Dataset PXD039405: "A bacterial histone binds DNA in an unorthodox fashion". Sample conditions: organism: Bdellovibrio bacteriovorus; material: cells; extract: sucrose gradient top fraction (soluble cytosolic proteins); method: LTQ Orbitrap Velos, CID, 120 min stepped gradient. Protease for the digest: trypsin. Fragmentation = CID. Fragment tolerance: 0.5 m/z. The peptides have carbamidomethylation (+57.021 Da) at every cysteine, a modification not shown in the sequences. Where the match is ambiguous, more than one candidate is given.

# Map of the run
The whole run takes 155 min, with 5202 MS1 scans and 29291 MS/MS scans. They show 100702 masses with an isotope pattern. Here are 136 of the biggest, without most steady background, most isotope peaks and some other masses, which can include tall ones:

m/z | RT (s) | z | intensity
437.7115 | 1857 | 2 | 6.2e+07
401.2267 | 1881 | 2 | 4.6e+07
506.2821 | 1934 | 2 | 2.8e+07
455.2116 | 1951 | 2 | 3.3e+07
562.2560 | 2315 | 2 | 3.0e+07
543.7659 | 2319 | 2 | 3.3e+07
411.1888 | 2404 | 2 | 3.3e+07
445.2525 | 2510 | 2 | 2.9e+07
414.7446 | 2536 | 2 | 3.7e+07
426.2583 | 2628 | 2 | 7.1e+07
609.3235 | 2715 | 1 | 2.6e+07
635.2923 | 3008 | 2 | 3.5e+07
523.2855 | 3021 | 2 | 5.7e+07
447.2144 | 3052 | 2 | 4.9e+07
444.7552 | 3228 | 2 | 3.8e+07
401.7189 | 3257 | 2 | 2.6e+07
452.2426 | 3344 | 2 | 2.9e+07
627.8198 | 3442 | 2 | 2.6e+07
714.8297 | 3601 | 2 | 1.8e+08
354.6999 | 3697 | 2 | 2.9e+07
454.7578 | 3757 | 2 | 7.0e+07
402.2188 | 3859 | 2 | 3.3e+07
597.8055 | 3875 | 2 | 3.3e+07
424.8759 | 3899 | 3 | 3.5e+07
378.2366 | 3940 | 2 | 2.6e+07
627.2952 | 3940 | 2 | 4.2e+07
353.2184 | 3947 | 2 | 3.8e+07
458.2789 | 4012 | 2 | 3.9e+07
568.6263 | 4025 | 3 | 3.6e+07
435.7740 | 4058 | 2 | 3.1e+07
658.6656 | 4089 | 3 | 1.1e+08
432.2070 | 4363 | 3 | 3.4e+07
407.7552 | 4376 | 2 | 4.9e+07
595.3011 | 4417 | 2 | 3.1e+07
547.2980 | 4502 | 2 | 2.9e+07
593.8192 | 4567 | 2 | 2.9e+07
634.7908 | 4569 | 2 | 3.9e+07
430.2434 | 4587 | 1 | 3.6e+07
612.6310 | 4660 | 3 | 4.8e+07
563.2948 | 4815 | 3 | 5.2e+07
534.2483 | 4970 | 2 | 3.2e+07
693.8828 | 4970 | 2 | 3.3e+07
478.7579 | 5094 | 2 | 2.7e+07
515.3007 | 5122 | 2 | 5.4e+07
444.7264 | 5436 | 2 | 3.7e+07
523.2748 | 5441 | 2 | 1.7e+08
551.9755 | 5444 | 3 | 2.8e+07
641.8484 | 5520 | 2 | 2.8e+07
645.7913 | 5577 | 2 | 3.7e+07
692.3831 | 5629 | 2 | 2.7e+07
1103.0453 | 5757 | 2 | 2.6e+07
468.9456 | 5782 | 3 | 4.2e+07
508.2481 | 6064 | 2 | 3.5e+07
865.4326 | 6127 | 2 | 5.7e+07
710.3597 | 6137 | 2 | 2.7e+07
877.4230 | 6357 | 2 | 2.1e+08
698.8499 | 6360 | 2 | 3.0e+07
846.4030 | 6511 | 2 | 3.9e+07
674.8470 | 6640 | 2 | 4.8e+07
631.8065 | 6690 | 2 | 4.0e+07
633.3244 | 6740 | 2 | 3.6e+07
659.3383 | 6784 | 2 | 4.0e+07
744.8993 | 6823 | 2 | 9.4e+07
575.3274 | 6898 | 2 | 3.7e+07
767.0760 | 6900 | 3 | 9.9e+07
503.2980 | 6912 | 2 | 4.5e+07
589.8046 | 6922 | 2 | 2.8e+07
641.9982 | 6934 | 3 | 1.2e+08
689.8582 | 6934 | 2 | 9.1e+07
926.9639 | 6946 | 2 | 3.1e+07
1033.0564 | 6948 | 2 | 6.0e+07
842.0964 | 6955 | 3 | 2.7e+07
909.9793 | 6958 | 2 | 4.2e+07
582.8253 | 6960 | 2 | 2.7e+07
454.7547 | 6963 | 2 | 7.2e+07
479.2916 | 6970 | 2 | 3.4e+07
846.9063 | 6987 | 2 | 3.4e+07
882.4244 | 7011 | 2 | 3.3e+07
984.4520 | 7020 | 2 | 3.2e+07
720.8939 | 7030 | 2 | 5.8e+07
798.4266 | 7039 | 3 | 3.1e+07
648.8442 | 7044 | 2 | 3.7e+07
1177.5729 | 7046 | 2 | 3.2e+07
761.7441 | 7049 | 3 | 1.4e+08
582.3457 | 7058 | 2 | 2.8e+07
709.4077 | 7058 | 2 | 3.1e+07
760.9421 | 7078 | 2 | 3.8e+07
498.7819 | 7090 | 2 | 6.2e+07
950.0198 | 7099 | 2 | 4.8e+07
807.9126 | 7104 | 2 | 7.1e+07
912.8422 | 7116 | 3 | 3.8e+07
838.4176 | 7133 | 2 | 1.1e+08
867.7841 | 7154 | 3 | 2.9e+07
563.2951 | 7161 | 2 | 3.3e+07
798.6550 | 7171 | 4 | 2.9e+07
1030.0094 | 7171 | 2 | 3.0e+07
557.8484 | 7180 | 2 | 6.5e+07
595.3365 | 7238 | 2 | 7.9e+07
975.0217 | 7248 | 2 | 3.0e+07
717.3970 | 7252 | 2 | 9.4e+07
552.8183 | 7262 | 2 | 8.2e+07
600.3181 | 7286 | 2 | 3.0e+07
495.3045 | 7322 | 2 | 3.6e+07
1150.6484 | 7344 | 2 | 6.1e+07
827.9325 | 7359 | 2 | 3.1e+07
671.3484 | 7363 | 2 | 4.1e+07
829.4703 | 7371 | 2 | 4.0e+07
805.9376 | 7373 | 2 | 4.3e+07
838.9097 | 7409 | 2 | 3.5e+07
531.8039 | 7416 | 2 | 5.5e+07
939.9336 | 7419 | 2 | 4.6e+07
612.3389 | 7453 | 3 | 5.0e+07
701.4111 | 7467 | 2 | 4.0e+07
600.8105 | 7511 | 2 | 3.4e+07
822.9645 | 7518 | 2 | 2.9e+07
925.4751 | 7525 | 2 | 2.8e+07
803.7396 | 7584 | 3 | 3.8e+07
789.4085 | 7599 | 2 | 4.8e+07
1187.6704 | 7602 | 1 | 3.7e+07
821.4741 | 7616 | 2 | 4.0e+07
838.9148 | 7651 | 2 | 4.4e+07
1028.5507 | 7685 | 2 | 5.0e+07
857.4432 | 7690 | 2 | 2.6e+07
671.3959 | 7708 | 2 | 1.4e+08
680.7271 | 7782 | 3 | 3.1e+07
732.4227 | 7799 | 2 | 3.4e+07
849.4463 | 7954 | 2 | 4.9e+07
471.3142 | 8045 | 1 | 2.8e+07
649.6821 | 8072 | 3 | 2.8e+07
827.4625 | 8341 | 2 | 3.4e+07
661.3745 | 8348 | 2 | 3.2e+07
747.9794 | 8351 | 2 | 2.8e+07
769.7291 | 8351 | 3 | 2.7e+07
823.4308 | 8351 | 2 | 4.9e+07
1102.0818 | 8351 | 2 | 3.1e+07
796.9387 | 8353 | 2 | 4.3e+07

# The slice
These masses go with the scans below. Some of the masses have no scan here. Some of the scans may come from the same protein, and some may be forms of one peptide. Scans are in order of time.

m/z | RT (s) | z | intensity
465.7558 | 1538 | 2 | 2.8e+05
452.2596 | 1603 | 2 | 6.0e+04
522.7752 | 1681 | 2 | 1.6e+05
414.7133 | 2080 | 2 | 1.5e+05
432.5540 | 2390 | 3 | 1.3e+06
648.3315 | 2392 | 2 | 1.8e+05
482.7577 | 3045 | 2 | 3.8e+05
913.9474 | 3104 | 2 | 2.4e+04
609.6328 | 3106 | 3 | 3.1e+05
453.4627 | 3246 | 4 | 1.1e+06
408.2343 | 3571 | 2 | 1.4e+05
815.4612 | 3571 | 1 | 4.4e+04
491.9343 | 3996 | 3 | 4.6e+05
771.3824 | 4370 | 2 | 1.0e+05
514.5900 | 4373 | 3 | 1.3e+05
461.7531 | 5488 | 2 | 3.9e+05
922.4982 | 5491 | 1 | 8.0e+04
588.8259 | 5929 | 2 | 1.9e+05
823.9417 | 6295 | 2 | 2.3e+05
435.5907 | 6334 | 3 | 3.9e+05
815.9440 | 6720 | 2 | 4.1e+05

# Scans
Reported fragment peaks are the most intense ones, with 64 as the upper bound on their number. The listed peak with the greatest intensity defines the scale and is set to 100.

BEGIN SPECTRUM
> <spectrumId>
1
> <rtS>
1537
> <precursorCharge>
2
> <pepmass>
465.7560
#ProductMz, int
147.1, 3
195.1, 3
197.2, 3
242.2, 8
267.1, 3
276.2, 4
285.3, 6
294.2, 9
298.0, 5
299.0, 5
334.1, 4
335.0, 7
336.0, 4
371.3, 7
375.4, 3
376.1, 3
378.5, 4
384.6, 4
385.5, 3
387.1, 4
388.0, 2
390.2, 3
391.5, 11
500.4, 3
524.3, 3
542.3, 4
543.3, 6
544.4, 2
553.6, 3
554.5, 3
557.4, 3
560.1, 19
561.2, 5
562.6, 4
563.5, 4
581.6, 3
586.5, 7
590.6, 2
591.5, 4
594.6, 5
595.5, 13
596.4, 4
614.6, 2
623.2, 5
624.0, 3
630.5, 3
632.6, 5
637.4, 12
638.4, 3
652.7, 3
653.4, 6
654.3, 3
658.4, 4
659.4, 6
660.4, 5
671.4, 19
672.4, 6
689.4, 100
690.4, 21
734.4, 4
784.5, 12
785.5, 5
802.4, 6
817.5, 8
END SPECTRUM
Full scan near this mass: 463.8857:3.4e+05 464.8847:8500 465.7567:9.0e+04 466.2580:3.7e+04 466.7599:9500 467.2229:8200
Annotated peaks:
147.1 y1
294.2 y2
560.1 y4
689.4 y5
817.5 y6
242.2 b2
371.3 b3
500.4 b4
637.4 b5
784.5 b6
276.2 y2-H2O
542.3 y4-H2O
543.3 y4-NH3
671.4 y5-H2O
544.4 y4-NH3 isotope
561.2 y4 isotope
638.4 b5 isotope
690.4 y5 isotope
785.5 b6 isotope
Possible peptides:
1. LKEEHFK (90%)

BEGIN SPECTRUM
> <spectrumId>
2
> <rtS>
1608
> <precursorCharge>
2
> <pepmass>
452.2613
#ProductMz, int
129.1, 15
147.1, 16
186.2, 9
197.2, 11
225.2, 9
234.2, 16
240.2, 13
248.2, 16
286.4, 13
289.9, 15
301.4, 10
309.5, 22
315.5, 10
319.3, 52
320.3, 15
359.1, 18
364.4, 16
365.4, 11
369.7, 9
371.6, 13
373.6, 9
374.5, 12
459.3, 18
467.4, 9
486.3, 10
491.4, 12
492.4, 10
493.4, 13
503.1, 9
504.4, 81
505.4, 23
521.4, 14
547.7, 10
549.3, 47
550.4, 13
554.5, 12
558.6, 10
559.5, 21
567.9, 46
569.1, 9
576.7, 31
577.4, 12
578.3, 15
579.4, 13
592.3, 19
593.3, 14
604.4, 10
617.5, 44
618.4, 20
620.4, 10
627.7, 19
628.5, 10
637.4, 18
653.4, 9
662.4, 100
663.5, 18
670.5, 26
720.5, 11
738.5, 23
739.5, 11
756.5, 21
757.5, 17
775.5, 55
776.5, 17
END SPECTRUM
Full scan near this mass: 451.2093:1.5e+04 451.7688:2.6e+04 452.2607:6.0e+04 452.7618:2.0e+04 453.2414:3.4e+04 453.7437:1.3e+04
Annotated peaks:
147.1 y1
234.2 y2
549.3 y5
662.4 y6
775.5 y7
670.5 b6
129.1 y1-H2O
225.2 b2-NH3
653.4 b6-NH3
550.4 y5 isotope
663.5 y6 isotope
776.5 y7 isotope
Possible peptides:
1. KIIGEESK (99%)

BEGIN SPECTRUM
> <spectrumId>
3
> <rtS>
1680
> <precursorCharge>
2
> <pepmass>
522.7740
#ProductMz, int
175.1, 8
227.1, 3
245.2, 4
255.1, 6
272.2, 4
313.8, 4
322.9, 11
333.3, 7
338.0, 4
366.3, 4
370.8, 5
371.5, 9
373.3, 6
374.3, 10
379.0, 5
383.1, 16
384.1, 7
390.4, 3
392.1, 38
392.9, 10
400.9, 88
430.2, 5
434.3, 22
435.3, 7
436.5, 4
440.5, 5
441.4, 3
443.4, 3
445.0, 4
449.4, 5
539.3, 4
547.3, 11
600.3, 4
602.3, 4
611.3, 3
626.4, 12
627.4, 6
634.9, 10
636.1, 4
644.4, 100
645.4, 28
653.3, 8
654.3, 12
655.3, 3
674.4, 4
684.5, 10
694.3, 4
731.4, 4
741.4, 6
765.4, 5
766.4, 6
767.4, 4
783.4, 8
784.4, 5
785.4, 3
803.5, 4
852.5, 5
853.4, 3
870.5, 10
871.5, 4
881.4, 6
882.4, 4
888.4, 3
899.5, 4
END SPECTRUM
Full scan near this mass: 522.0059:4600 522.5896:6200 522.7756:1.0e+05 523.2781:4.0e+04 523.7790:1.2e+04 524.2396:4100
Annotated peaks:
175.1 y1
333.3 y3
434.3 y4
547.3 y5
644.4 y6
322.9 y6^2
400.9 y7^2
611.3 b5
870.5 b8
626.4 y6-H2O
227.1 b2-H2O
383.1 b3-H2O
694.3 b6-H2O
765.4 b7-H2O
766.4 b7-NH3
852.5 b8-H2O
392.1 b7^2 or y7-H2O^2
435.3 y4 isotope
645.4 y6 isotope
871.5 b8 isotope
Possible peptides:
1. EDRPLTASR (99%)

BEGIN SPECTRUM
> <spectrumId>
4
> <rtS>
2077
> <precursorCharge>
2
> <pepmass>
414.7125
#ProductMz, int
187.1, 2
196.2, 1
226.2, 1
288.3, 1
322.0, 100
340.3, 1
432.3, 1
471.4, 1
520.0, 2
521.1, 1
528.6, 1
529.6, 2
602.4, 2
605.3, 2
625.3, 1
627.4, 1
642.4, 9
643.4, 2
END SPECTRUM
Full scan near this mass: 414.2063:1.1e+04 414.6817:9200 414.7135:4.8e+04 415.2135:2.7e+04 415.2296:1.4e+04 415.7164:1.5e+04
Annotated peaks:
642.4 y5
322.0 y5^2
643.4 y5 isotope
Possible peptides:
1. ADPQELR (50%)

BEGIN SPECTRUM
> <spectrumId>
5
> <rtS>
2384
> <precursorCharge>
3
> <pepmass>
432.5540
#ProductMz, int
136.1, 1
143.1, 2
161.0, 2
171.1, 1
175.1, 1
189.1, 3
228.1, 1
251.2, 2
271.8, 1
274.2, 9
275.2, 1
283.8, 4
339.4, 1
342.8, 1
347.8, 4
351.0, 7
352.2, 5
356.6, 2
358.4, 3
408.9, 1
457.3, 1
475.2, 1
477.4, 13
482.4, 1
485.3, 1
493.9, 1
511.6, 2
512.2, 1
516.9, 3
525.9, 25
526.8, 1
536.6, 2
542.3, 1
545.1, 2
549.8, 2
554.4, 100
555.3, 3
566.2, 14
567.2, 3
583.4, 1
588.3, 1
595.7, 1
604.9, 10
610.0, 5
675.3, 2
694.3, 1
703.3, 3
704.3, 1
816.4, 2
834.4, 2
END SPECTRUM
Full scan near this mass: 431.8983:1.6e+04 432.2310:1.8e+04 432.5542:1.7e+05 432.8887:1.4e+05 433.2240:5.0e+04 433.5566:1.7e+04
Annotated peaks:
274.2 y2
566.2 y4
283.8 y4^2
703.3 y5
477.4 y7^2
525.9 y8^2
351.0 y8^3
554.4 y9^2
604.9 y10^2
189.1 b2
516.9 y8-H2O^2
161.0 a2
567.2 y4 isotope
704.3 y5 isotope
Possible peptides:
1. STGPHLHYEVR (99%)

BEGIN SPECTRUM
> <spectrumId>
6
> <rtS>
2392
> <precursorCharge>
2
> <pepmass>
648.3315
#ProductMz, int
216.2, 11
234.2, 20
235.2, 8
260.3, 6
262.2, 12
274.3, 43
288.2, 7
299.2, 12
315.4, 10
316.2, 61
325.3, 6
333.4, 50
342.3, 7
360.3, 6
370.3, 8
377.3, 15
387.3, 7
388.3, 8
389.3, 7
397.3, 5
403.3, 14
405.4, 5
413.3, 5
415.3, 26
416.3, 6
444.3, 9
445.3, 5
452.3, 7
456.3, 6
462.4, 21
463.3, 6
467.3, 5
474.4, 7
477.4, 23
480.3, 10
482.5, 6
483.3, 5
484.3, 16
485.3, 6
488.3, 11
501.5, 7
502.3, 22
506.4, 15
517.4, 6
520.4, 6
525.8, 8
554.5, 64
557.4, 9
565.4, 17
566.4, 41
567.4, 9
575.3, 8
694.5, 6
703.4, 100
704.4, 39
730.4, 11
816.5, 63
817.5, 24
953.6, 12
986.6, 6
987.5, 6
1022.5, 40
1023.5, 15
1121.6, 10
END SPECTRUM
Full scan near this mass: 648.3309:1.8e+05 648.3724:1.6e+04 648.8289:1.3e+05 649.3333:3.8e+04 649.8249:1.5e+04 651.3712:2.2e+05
Same neutral mass as scan 5, at another charge and at about the same time. Shared peaks include scan 5's y2, y4, y5, y7^2, y8^2 and y9^2.
Annotated peaks:
274.3 y2
403.3 y3
566.4 y4
703.4 y5
816.5 y6
953.6 y7
477.4 y7^2
525.8 y8^2
554.5 y9^2
480.3 b5
730.4 b7
1022.5 b9
1121.6 b10
325.3 b4-H2O
575.3 b6-H2O
452.3 a5
565.4 a6
567.4 y4 isotope
704.4 y5 isotope
817.5 y6 isotope
1023.5 b9 isotope
Possible peptides:
1. STGPHLHYEVR (90%)

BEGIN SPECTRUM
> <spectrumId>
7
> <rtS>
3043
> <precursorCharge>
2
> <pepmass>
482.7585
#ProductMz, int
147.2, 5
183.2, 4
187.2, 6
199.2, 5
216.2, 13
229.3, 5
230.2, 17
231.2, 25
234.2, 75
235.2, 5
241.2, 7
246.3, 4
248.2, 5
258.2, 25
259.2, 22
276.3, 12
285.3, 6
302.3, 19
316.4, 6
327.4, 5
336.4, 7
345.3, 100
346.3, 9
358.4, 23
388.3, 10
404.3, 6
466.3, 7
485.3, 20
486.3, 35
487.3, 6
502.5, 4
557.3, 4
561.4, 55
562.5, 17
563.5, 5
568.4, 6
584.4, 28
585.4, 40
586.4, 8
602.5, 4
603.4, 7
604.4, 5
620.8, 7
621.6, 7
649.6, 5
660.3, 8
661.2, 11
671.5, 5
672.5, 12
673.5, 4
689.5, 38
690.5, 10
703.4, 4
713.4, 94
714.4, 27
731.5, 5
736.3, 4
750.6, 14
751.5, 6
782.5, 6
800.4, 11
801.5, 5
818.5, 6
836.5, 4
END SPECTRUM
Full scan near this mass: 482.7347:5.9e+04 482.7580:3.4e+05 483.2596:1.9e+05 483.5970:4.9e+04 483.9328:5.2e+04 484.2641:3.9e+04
Annotated peaks:
147.2 y1
234.2 y2
561.4 y5
689.5 y6
345.3 y6^2
836.5 y7
276.3 b2
404.3 b3
602.5 b5
731.5 b6
216.2 y2-H2O
671.5 y6-H2O
672.5 y6-NH3
258.2 b2-H2O
485.3 b4-H2O
486.3 b4-NH3
584.4 b5-H2O
585.4 b5-NH3
713.4 b6-H2O
800.4 b7-H2O
248.2 a2
487.3 b4-NH3 isotope
562.5 y5 isotope
586.4 b5-NH3 isotope
673.5 y6-NH3 isotope
690.5 y6 isotope
Possible peptides:
1. QFQVVESK (99%)

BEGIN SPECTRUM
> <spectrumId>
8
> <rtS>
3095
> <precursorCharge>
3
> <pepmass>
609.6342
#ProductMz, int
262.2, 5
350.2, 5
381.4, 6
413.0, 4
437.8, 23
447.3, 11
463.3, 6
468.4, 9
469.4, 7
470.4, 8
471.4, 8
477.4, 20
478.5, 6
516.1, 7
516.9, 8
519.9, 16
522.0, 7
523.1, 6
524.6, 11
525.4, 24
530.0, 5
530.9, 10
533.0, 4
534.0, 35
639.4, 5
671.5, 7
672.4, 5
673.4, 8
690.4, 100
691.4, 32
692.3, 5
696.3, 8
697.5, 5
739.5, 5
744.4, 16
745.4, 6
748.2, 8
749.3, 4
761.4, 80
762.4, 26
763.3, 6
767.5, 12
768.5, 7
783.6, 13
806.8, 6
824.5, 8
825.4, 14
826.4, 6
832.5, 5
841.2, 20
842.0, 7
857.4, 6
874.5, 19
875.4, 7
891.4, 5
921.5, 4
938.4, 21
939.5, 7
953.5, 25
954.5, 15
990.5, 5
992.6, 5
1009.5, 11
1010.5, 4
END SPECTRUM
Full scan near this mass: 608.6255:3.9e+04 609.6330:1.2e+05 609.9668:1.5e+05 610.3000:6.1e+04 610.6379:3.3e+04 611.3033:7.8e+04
Annotated peaks:
262.2 y2
447.3 y4
690.4 y6
761.4 y7
874.5 y8
437.8 y8^2
530.9 y10^2
696.3 b6
767.5 b7
824.5 b8
953.5 b9
477.4 b9^2
534.0 b10^2
748.2 b14^2
783.6 b15^2
673.4 y6-NH3
744.4 y7-NH3
468.4 b9-H2O^2
841.2 b16^2 or y16-H2O^2
691.4 y6 isotope
745.4 y7-NH3 isotope
762.4 y7 isotope
768.5 b7 isotope
875.4 y8 isotope
954.5 b9 isotope
Possible peptides:
1. KPLNDQAGELANENADK (99%)

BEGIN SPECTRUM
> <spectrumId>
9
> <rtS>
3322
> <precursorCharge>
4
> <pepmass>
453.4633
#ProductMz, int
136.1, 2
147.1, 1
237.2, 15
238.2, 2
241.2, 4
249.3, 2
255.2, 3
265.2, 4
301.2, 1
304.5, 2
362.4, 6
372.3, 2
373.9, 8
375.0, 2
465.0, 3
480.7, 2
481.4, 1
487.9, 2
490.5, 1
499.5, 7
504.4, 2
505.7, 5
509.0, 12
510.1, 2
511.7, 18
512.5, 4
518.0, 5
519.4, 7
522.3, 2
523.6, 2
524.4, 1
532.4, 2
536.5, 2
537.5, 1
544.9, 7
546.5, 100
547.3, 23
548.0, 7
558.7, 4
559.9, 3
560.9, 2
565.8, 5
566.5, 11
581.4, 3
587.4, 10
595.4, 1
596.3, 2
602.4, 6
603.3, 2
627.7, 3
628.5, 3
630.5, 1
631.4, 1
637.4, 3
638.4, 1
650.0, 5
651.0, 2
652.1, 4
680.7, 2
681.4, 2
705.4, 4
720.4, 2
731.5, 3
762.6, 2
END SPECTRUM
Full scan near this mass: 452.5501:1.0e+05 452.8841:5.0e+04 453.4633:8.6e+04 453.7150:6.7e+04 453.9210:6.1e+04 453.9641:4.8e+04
Annotated peaks: nothing assigned
Possible peptides: no peptide assigned

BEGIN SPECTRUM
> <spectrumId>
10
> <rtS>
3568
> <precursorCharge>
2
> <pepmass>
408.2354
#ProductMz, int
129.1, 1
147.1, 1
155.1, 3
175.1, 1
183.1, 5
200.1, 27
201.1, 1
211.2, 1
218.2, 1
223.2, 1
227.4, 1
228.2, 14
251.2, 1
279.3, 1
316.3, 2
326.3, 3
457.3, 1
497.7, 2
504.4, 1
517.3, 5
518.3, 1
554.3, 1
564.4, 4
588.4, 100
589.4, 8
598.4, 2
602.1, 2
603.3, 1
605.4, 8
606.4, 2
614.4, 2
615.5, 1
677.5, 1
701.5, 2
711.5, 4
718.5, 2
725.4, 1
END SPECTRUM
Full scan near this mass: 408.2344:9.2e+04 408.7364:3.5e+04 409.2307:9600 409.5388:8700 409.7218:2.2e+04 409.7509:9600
Annotated peaks:
517.3 y5
588.4 y6
228.2 b2
598.4 b6
200.1 a2 or y2-H2O
518.3 y5 isotope
589.4 y6 isotope
Possible peptides:
1. NIADAIAK (98%)

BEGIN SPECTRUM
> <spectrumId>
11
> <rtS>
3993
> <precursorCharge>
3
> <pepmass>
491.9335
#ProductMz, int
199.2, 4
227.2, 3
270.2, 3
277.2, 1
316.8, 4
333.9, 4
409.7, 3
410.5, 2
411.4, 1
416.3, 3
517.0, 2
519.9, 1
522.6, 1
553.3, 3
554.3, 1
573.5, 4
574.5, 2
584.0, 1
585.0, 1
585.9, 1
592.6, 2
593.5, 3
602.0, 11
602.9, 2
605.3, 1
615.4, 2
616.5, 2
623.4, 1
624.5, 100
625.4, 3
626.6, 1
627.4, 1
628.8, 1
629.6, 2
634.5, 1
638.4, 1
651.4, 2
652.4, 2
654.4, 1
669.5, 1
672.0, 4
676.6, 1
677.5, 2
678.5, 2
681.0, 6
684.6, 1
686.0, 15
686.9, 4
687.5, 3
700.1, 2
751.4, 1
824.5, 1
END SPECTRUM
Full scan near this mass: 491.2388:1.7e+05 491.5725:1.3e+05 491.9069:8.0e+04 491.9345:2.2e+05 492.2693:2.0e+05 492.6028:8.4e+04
Annotated peaks:
316.8 y5^2
409.7 y7^2
624.5 y11^2
681.0 y12^2
227.2 b2
199.2 a2
Possible peptides:
1. LITNVDADDRITK (95%)

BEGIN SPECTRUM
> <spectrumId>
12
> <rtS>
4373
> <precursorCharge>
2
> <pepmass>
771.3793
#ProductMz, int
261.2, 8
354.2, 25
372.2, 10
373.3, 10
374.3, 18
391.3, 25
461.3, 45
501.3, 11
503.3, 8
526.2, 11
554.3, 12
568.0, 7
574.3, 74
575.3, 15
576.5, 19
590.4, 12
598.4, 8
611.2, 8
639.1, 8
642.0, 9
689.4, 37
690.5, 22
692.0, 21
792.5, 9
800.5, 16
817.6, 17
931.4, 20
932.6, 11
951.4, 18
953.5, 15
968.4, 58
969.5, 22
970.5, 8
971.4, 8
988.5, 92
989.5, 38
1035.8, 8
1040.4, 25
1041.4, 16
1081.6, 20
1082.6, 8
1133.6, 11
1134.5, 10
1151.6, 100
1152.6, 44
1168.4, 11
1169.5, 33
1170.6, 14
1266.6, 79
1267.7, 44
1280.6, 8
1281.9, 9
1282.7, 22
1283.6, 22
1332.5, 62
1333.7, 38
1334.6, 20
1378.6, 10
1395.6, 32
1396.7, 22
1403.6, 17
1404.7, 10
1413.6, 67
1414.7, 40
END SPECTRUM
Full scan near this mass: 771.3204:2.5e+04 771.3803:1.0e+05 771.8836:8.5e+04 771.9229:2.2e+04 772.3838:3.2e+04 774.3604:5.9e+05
Annotated peaks:
374.3 y4
461.3 y5
574.3 y6
689.4 y7
817.6 y8
931.4 y9
988.5 y10
1151.6 y11
576.5 y11^2
1266.6 y12
1413.6 y13
391.3 b3
554.3 b4
611.2 b5
968.4 b8
1081.6 b9
1168.4 b10
1282.7 b12
642.0 b12^2
1395.6 b13
800.5 y8-NH3
1133.6 y11-H2O
373.3 b3-H2O
951.4 b8-NH3
1378.6 b13-NH3
526.2 a4
575.3 y6 isotope
932.6 y9 isotope
969.5 b8 isotope
989.5 y10 isotope
1082.6 b9 isotope
1152.6 y11 isotope
1267.7 y12 isotope
1283.6 b12 isotope
1414.7 y13 isotope
Possible peptides:
1. KFDYGNQDISGGIK (99%)

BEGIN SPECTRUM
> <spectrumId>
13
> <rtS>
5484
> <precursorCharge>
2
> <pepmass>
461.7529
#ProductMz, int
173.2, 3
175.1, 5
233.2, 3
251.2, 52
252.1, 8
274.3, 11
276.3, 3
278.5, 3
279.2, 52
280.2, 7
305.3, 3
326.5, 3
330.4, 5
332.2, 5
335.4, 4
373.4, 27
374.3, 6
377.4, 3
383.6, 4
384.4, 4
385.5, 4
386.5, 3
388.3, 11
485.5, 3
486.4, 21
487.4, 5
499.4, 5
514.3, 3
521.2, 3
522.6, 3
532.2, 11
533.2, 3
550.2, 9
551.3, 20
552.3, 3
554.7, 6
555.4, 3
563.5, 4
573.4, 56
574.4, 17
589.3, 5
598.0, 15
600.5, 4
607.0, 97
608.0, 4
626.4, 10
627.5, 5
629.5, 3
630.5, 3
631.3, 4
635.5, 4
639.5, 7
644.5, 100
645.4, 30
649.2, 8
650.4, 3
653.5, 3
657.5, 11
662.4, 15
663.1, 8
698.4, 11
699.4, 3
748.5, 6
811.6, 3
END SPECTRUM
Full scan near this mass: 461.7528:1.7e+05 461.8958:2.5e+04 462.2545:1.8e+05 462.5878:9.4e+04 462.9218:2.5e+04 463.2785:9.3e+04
Annotated peaks:
175.1 y1
274.3 y2
373.4 y3
486.4 y4
573.4 y5
644.5 y6
279.2 b2
550.2 b5
748.5 b7
555.4 y5-H2O
626.4 y6-H2O
332.2 b3-H2O
631.3 b6-H2O
251.2 a2
374.3 y3 isotope
487.4 y4 isotope
574.4 y5 isotope
627.5 y6-H2O isotope
645.4 y6 isotope
Possible peptides:
1. DYASLVVR (99%)

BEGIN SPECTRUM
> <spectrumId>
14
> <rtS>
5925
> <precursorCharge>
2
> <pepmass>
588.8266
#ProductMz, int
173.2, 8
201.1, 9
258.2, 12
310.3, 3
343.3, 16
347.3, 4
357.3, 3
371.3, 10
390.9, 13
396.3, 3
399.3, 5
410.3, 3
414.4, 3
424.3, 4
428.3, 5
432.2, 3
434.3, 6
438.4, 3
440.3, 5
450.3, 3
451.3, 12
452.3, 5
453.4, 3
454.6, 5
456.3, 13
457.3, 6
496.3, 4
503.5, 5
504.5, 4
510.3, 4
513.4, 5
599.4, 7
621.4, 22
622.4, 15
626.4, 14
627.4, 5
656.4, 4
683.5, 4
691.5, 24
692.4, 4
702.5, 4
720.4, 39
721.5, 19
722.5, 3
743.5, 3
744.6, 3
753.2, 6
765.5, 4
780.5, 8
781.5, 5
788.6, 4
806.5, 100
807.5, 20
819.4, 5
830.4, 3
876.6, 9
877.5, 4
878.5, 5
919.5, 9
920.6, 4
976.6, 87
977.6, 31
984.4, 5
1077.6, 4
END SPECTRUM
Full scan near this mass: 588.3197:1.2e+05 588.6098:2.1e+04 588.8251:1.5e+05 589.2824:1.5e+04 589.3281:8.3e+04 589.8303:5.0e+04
Annotated peaks:
347.3 y3
434.3 y4
691.5 y7
806.5 y8
919.5 y9
976.6 y10
201.1 b2
258.2 b3
371.3 b4
599.4 b6
656.4 b7
743.5 b8
830.4 b9
451.3 y9-H2O^2
173.2 a2
343.3 a4
692.4 y7 isotope
807.5 y8 isotope
920.6 y9 isotope
977.6 y10 isotope
Possible peptides:
1. SLGIDIGSSSIK (99%)

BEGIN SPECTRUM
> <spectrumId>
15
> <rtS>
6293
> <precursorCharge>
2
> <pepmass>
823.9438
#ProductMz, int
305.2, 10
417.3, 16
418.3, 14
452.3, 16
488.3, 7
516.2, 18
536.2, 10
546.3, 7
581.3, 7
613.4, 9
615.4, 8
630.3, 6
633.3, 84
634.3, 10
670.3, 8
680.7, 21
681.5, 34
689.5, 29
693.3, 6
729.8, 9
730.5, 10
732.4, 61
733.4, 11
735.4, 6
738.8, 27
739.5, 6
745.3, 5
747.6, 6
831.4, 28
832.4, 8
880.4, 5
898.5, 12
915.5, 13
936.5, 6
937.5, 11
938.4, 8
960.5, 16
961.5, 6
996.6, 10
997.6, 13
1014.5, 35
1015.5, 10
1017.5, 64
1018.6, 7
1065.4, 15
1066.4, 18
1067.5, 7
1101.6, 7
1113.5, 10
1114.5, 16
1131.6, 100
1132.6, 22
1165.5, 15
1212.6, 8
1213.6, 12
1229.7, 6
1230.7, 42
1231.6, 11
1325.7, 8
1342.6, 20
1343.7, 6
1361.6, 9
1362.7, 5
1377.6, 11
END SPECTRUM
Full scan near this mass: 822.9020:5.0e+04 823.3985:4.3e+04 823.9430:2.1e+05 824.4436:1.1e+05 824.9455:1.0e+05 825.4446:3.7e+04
Annotated peaks:
305.2 y3
546.3 y5
633.3 y6
732.4 y7
831.4 y8
960.5 y9
1017.5 y10
1131.6 y11
1230.7 y12
1377.6 y13
689.5 y13^2
417.3 b4
516.2 b5
630.3 b6
915.5 b9
1014.5 b10
1101.6 b11
1229.7 b12
1342.6 b13
615.4 y6-H2O
1113.5 y11-H2O
1114.5 y11-NH3
1213.6 y12-NH3
613.4 b6-NH3
670.3 b7-NH3
898.5 b9-NH3
1325.7 b13-NH3
488.3 a5
634.3 y6 isotope
733.4 y7 isotope
832.4 y8 isotope
961.5 y9 isotope
1015.5 b10 isotope
1018.6 y10 isotope
1132.6 y11 isotope
1231.6 y12 isotope
1343.7 b13 isotope
Possible peptides:
1. GLVM[+15.9949]VNGEVVSQLGTK (99%)

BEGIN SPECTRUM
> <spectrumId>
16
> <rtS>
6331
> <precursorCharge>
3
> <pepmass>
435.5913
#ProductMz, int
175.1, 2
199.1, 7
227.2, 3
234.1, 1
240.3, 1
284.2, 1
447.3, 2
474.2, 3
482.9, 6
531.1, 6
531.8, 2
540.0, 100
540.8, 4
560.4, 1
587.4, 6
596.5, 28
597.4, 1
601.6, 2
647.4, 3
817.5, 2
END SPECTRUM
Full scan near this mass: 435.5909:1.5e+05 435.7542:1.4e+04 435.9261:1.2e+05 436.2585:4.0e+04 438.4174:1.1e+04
Annotated peaks:
447.3 y4
560.4 y5
647.4 y6
817.5 y8
482.9 y9^2
540.0 y10^2
596.5 y11^2
227.2 b2
587.4 y11-H2O^2
199.1 a2
Possible peptides:
1. LLNFGLSLDGKK (99%)

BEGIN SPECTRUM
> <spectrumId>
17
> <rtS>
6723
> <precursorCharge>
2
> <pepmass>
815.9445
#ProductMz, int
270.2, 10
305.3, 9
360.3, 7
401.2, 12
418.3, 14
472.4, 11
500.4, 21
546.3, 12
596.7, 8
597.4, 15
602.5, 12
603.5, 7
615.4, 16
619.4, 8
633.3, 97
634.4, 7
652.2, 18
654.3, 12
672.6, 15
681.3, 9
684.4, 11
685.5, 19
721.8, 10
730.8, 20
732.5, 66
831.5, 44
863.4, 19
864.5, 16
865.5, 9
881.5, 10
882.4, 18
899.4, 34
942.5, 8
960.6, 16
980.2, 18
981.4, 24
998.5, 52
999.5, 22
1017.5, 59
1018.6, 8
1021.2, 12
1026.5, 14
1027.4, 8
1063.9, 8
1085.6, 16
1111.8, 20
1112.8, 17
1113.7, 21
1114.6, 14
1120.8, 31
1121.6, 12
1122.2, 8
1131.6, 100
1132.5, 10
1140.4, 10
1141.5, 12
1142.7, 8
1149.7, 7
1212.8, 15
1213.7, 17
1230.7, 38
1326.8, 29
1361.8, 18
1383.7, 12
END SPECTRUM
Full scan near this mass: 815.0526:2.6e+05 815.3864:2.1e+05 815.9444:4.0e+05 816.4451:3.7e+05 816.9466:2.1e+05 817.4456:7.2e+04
Relative to scan 15, this peptide measures about 16.00 Da lighter. Recurring here: that scan's y5, y6, y7, y8, y9, y10, y11 and y12. Moved by the same mass: that scan's b4 to 401.2, b5 to 500.4, b9 to 899.4, b10 to 998.5, b11 to 1085.6.
Annotated peaks:
305.3 y3
418.3 y4
546.3 y5
633.3 y6
732.5 y7
831.5 y8
960.6 y9
1017.5 y10
1131.6 y11
1230.7 y12
1361.8 y13
681.3 y13^2
730.8 y14^2
270.2 b3
401.2 b4
500.4 b5
899.4 b9
998.5 b10
1085.6 b11
1326.8 b13
1383.7 b14
615.4 y6-H2O
942.5 y9-H2O
1113.7 y11-H2O
597.4 b6-NH3
654.3 b7-NH3
881.5 b9-H2O
882.4 b9-NH3
981.4 b10-NH3
472.4 a5
1213.7 b12 or y12-NH3
634.4 y6 isotope
999.5 b10 isotope
1018.6 y10 isotope
1114.6 y11-H2O isotope
1132.5 y11 isotope
Possible peptides:
1. GLVMVNGEVVSQLGTK (99%)

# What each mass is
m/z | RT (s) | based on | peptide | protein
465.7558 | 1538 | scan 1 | LKEEHFK | rsuA2
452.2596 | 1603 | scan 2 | KIIGEESK | rsuA2
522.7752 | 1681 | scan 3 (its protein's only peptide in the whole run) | EDRPLTASR | Zinc ribbon domain-containing protein (Q6MIE4) (rests on one peptide)
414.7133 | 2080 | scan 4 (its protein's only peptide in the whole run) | ADPQELR (uncertain) | Transcriptional regulator (Q6MH81), if the peptide is right (rests on one peptide)
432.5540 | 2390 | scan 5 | STGPHLHYEVR | Cell wall-binding protein associated metalloendopeptidase (Q6MQR2)
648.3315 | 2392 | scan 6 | STGPHLHYEVR | Cell wall-binding protein associated metalloendopeptidase (Q6MQR2)
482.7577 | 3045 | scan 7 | QFQVVESK | Cell wall-binding protein associated metalloendopeptidase (Q6MQR2)
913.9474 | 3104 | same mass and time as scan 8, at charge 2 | KPLNDQAGELANENADK | Cell wall-binding protein associated metalloendopeptidase (Q6MQR2)
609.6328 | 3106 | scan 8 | KPLNDQAGELANENADK | Cell wall-binding protein associated metalloendopeptidase (Q6MQR2)
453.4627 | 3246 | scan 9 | not assigned | -
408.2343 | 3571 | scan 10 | NIADAIAK | pilM
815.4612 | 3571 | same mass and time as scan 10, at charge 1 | NIADAIAK | pilM
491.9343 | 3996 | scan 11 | LITNVDADDRITK | Cell wall-binding protein associated metalloendopeptidase (Q6MQR2)
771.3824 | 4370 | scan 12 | KFDYGNQDISGGIK | beta-lactamase (Q6MIE8)
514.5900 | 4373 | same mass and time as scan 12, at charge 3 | KFDYGNQDISGGIK | beta-lactamase (Q6MIE8)
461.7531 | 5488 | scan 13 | DYASLVVR | Cell wall-binding protein associated metalloendopeptidase (Q6MQR2)
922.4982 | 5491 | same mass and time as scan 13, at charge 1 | DYASLVVR | Cell wall-binding protein associated metalloendopeptidase (Q6MQR2)
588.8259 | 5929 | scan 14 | SLGIDIGSSSIK | pilM
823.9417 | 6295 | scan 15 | GLVM[+15.9949]VNGEVVSQLGTK | rsuA2
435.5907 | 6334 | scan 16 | LLNFGLSLDGKK | rsuA2
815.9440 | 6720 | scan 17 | GLVMVNGEVVSQLGTK | rsuA2

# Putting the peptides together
- Scans 1, 2, 15, 16 and 17: 4 peptides of Pseudouridylate synthase (rsuA2, Q6MLP0). These scans cover residues 31-46, 106-112, 139-146 and 166-177 of its 245 residues.
- Scans 5, 6, 7, 8, 11 and 13: 5 peptides of Cell wall-binding protein associated metalloendopeptidase (Bd0398, Q6MQR2). These scans cover residues 72-79, 99-111, 150-174 and 309-319 of its 334 residues.
- Scans 10 and 14: 2 peptides of Putative type 4 fimbrial biogenesis protein PilM (pilM, Q6MMP1). These scans cover residues 105-116 and 324-331 of its 657 residues.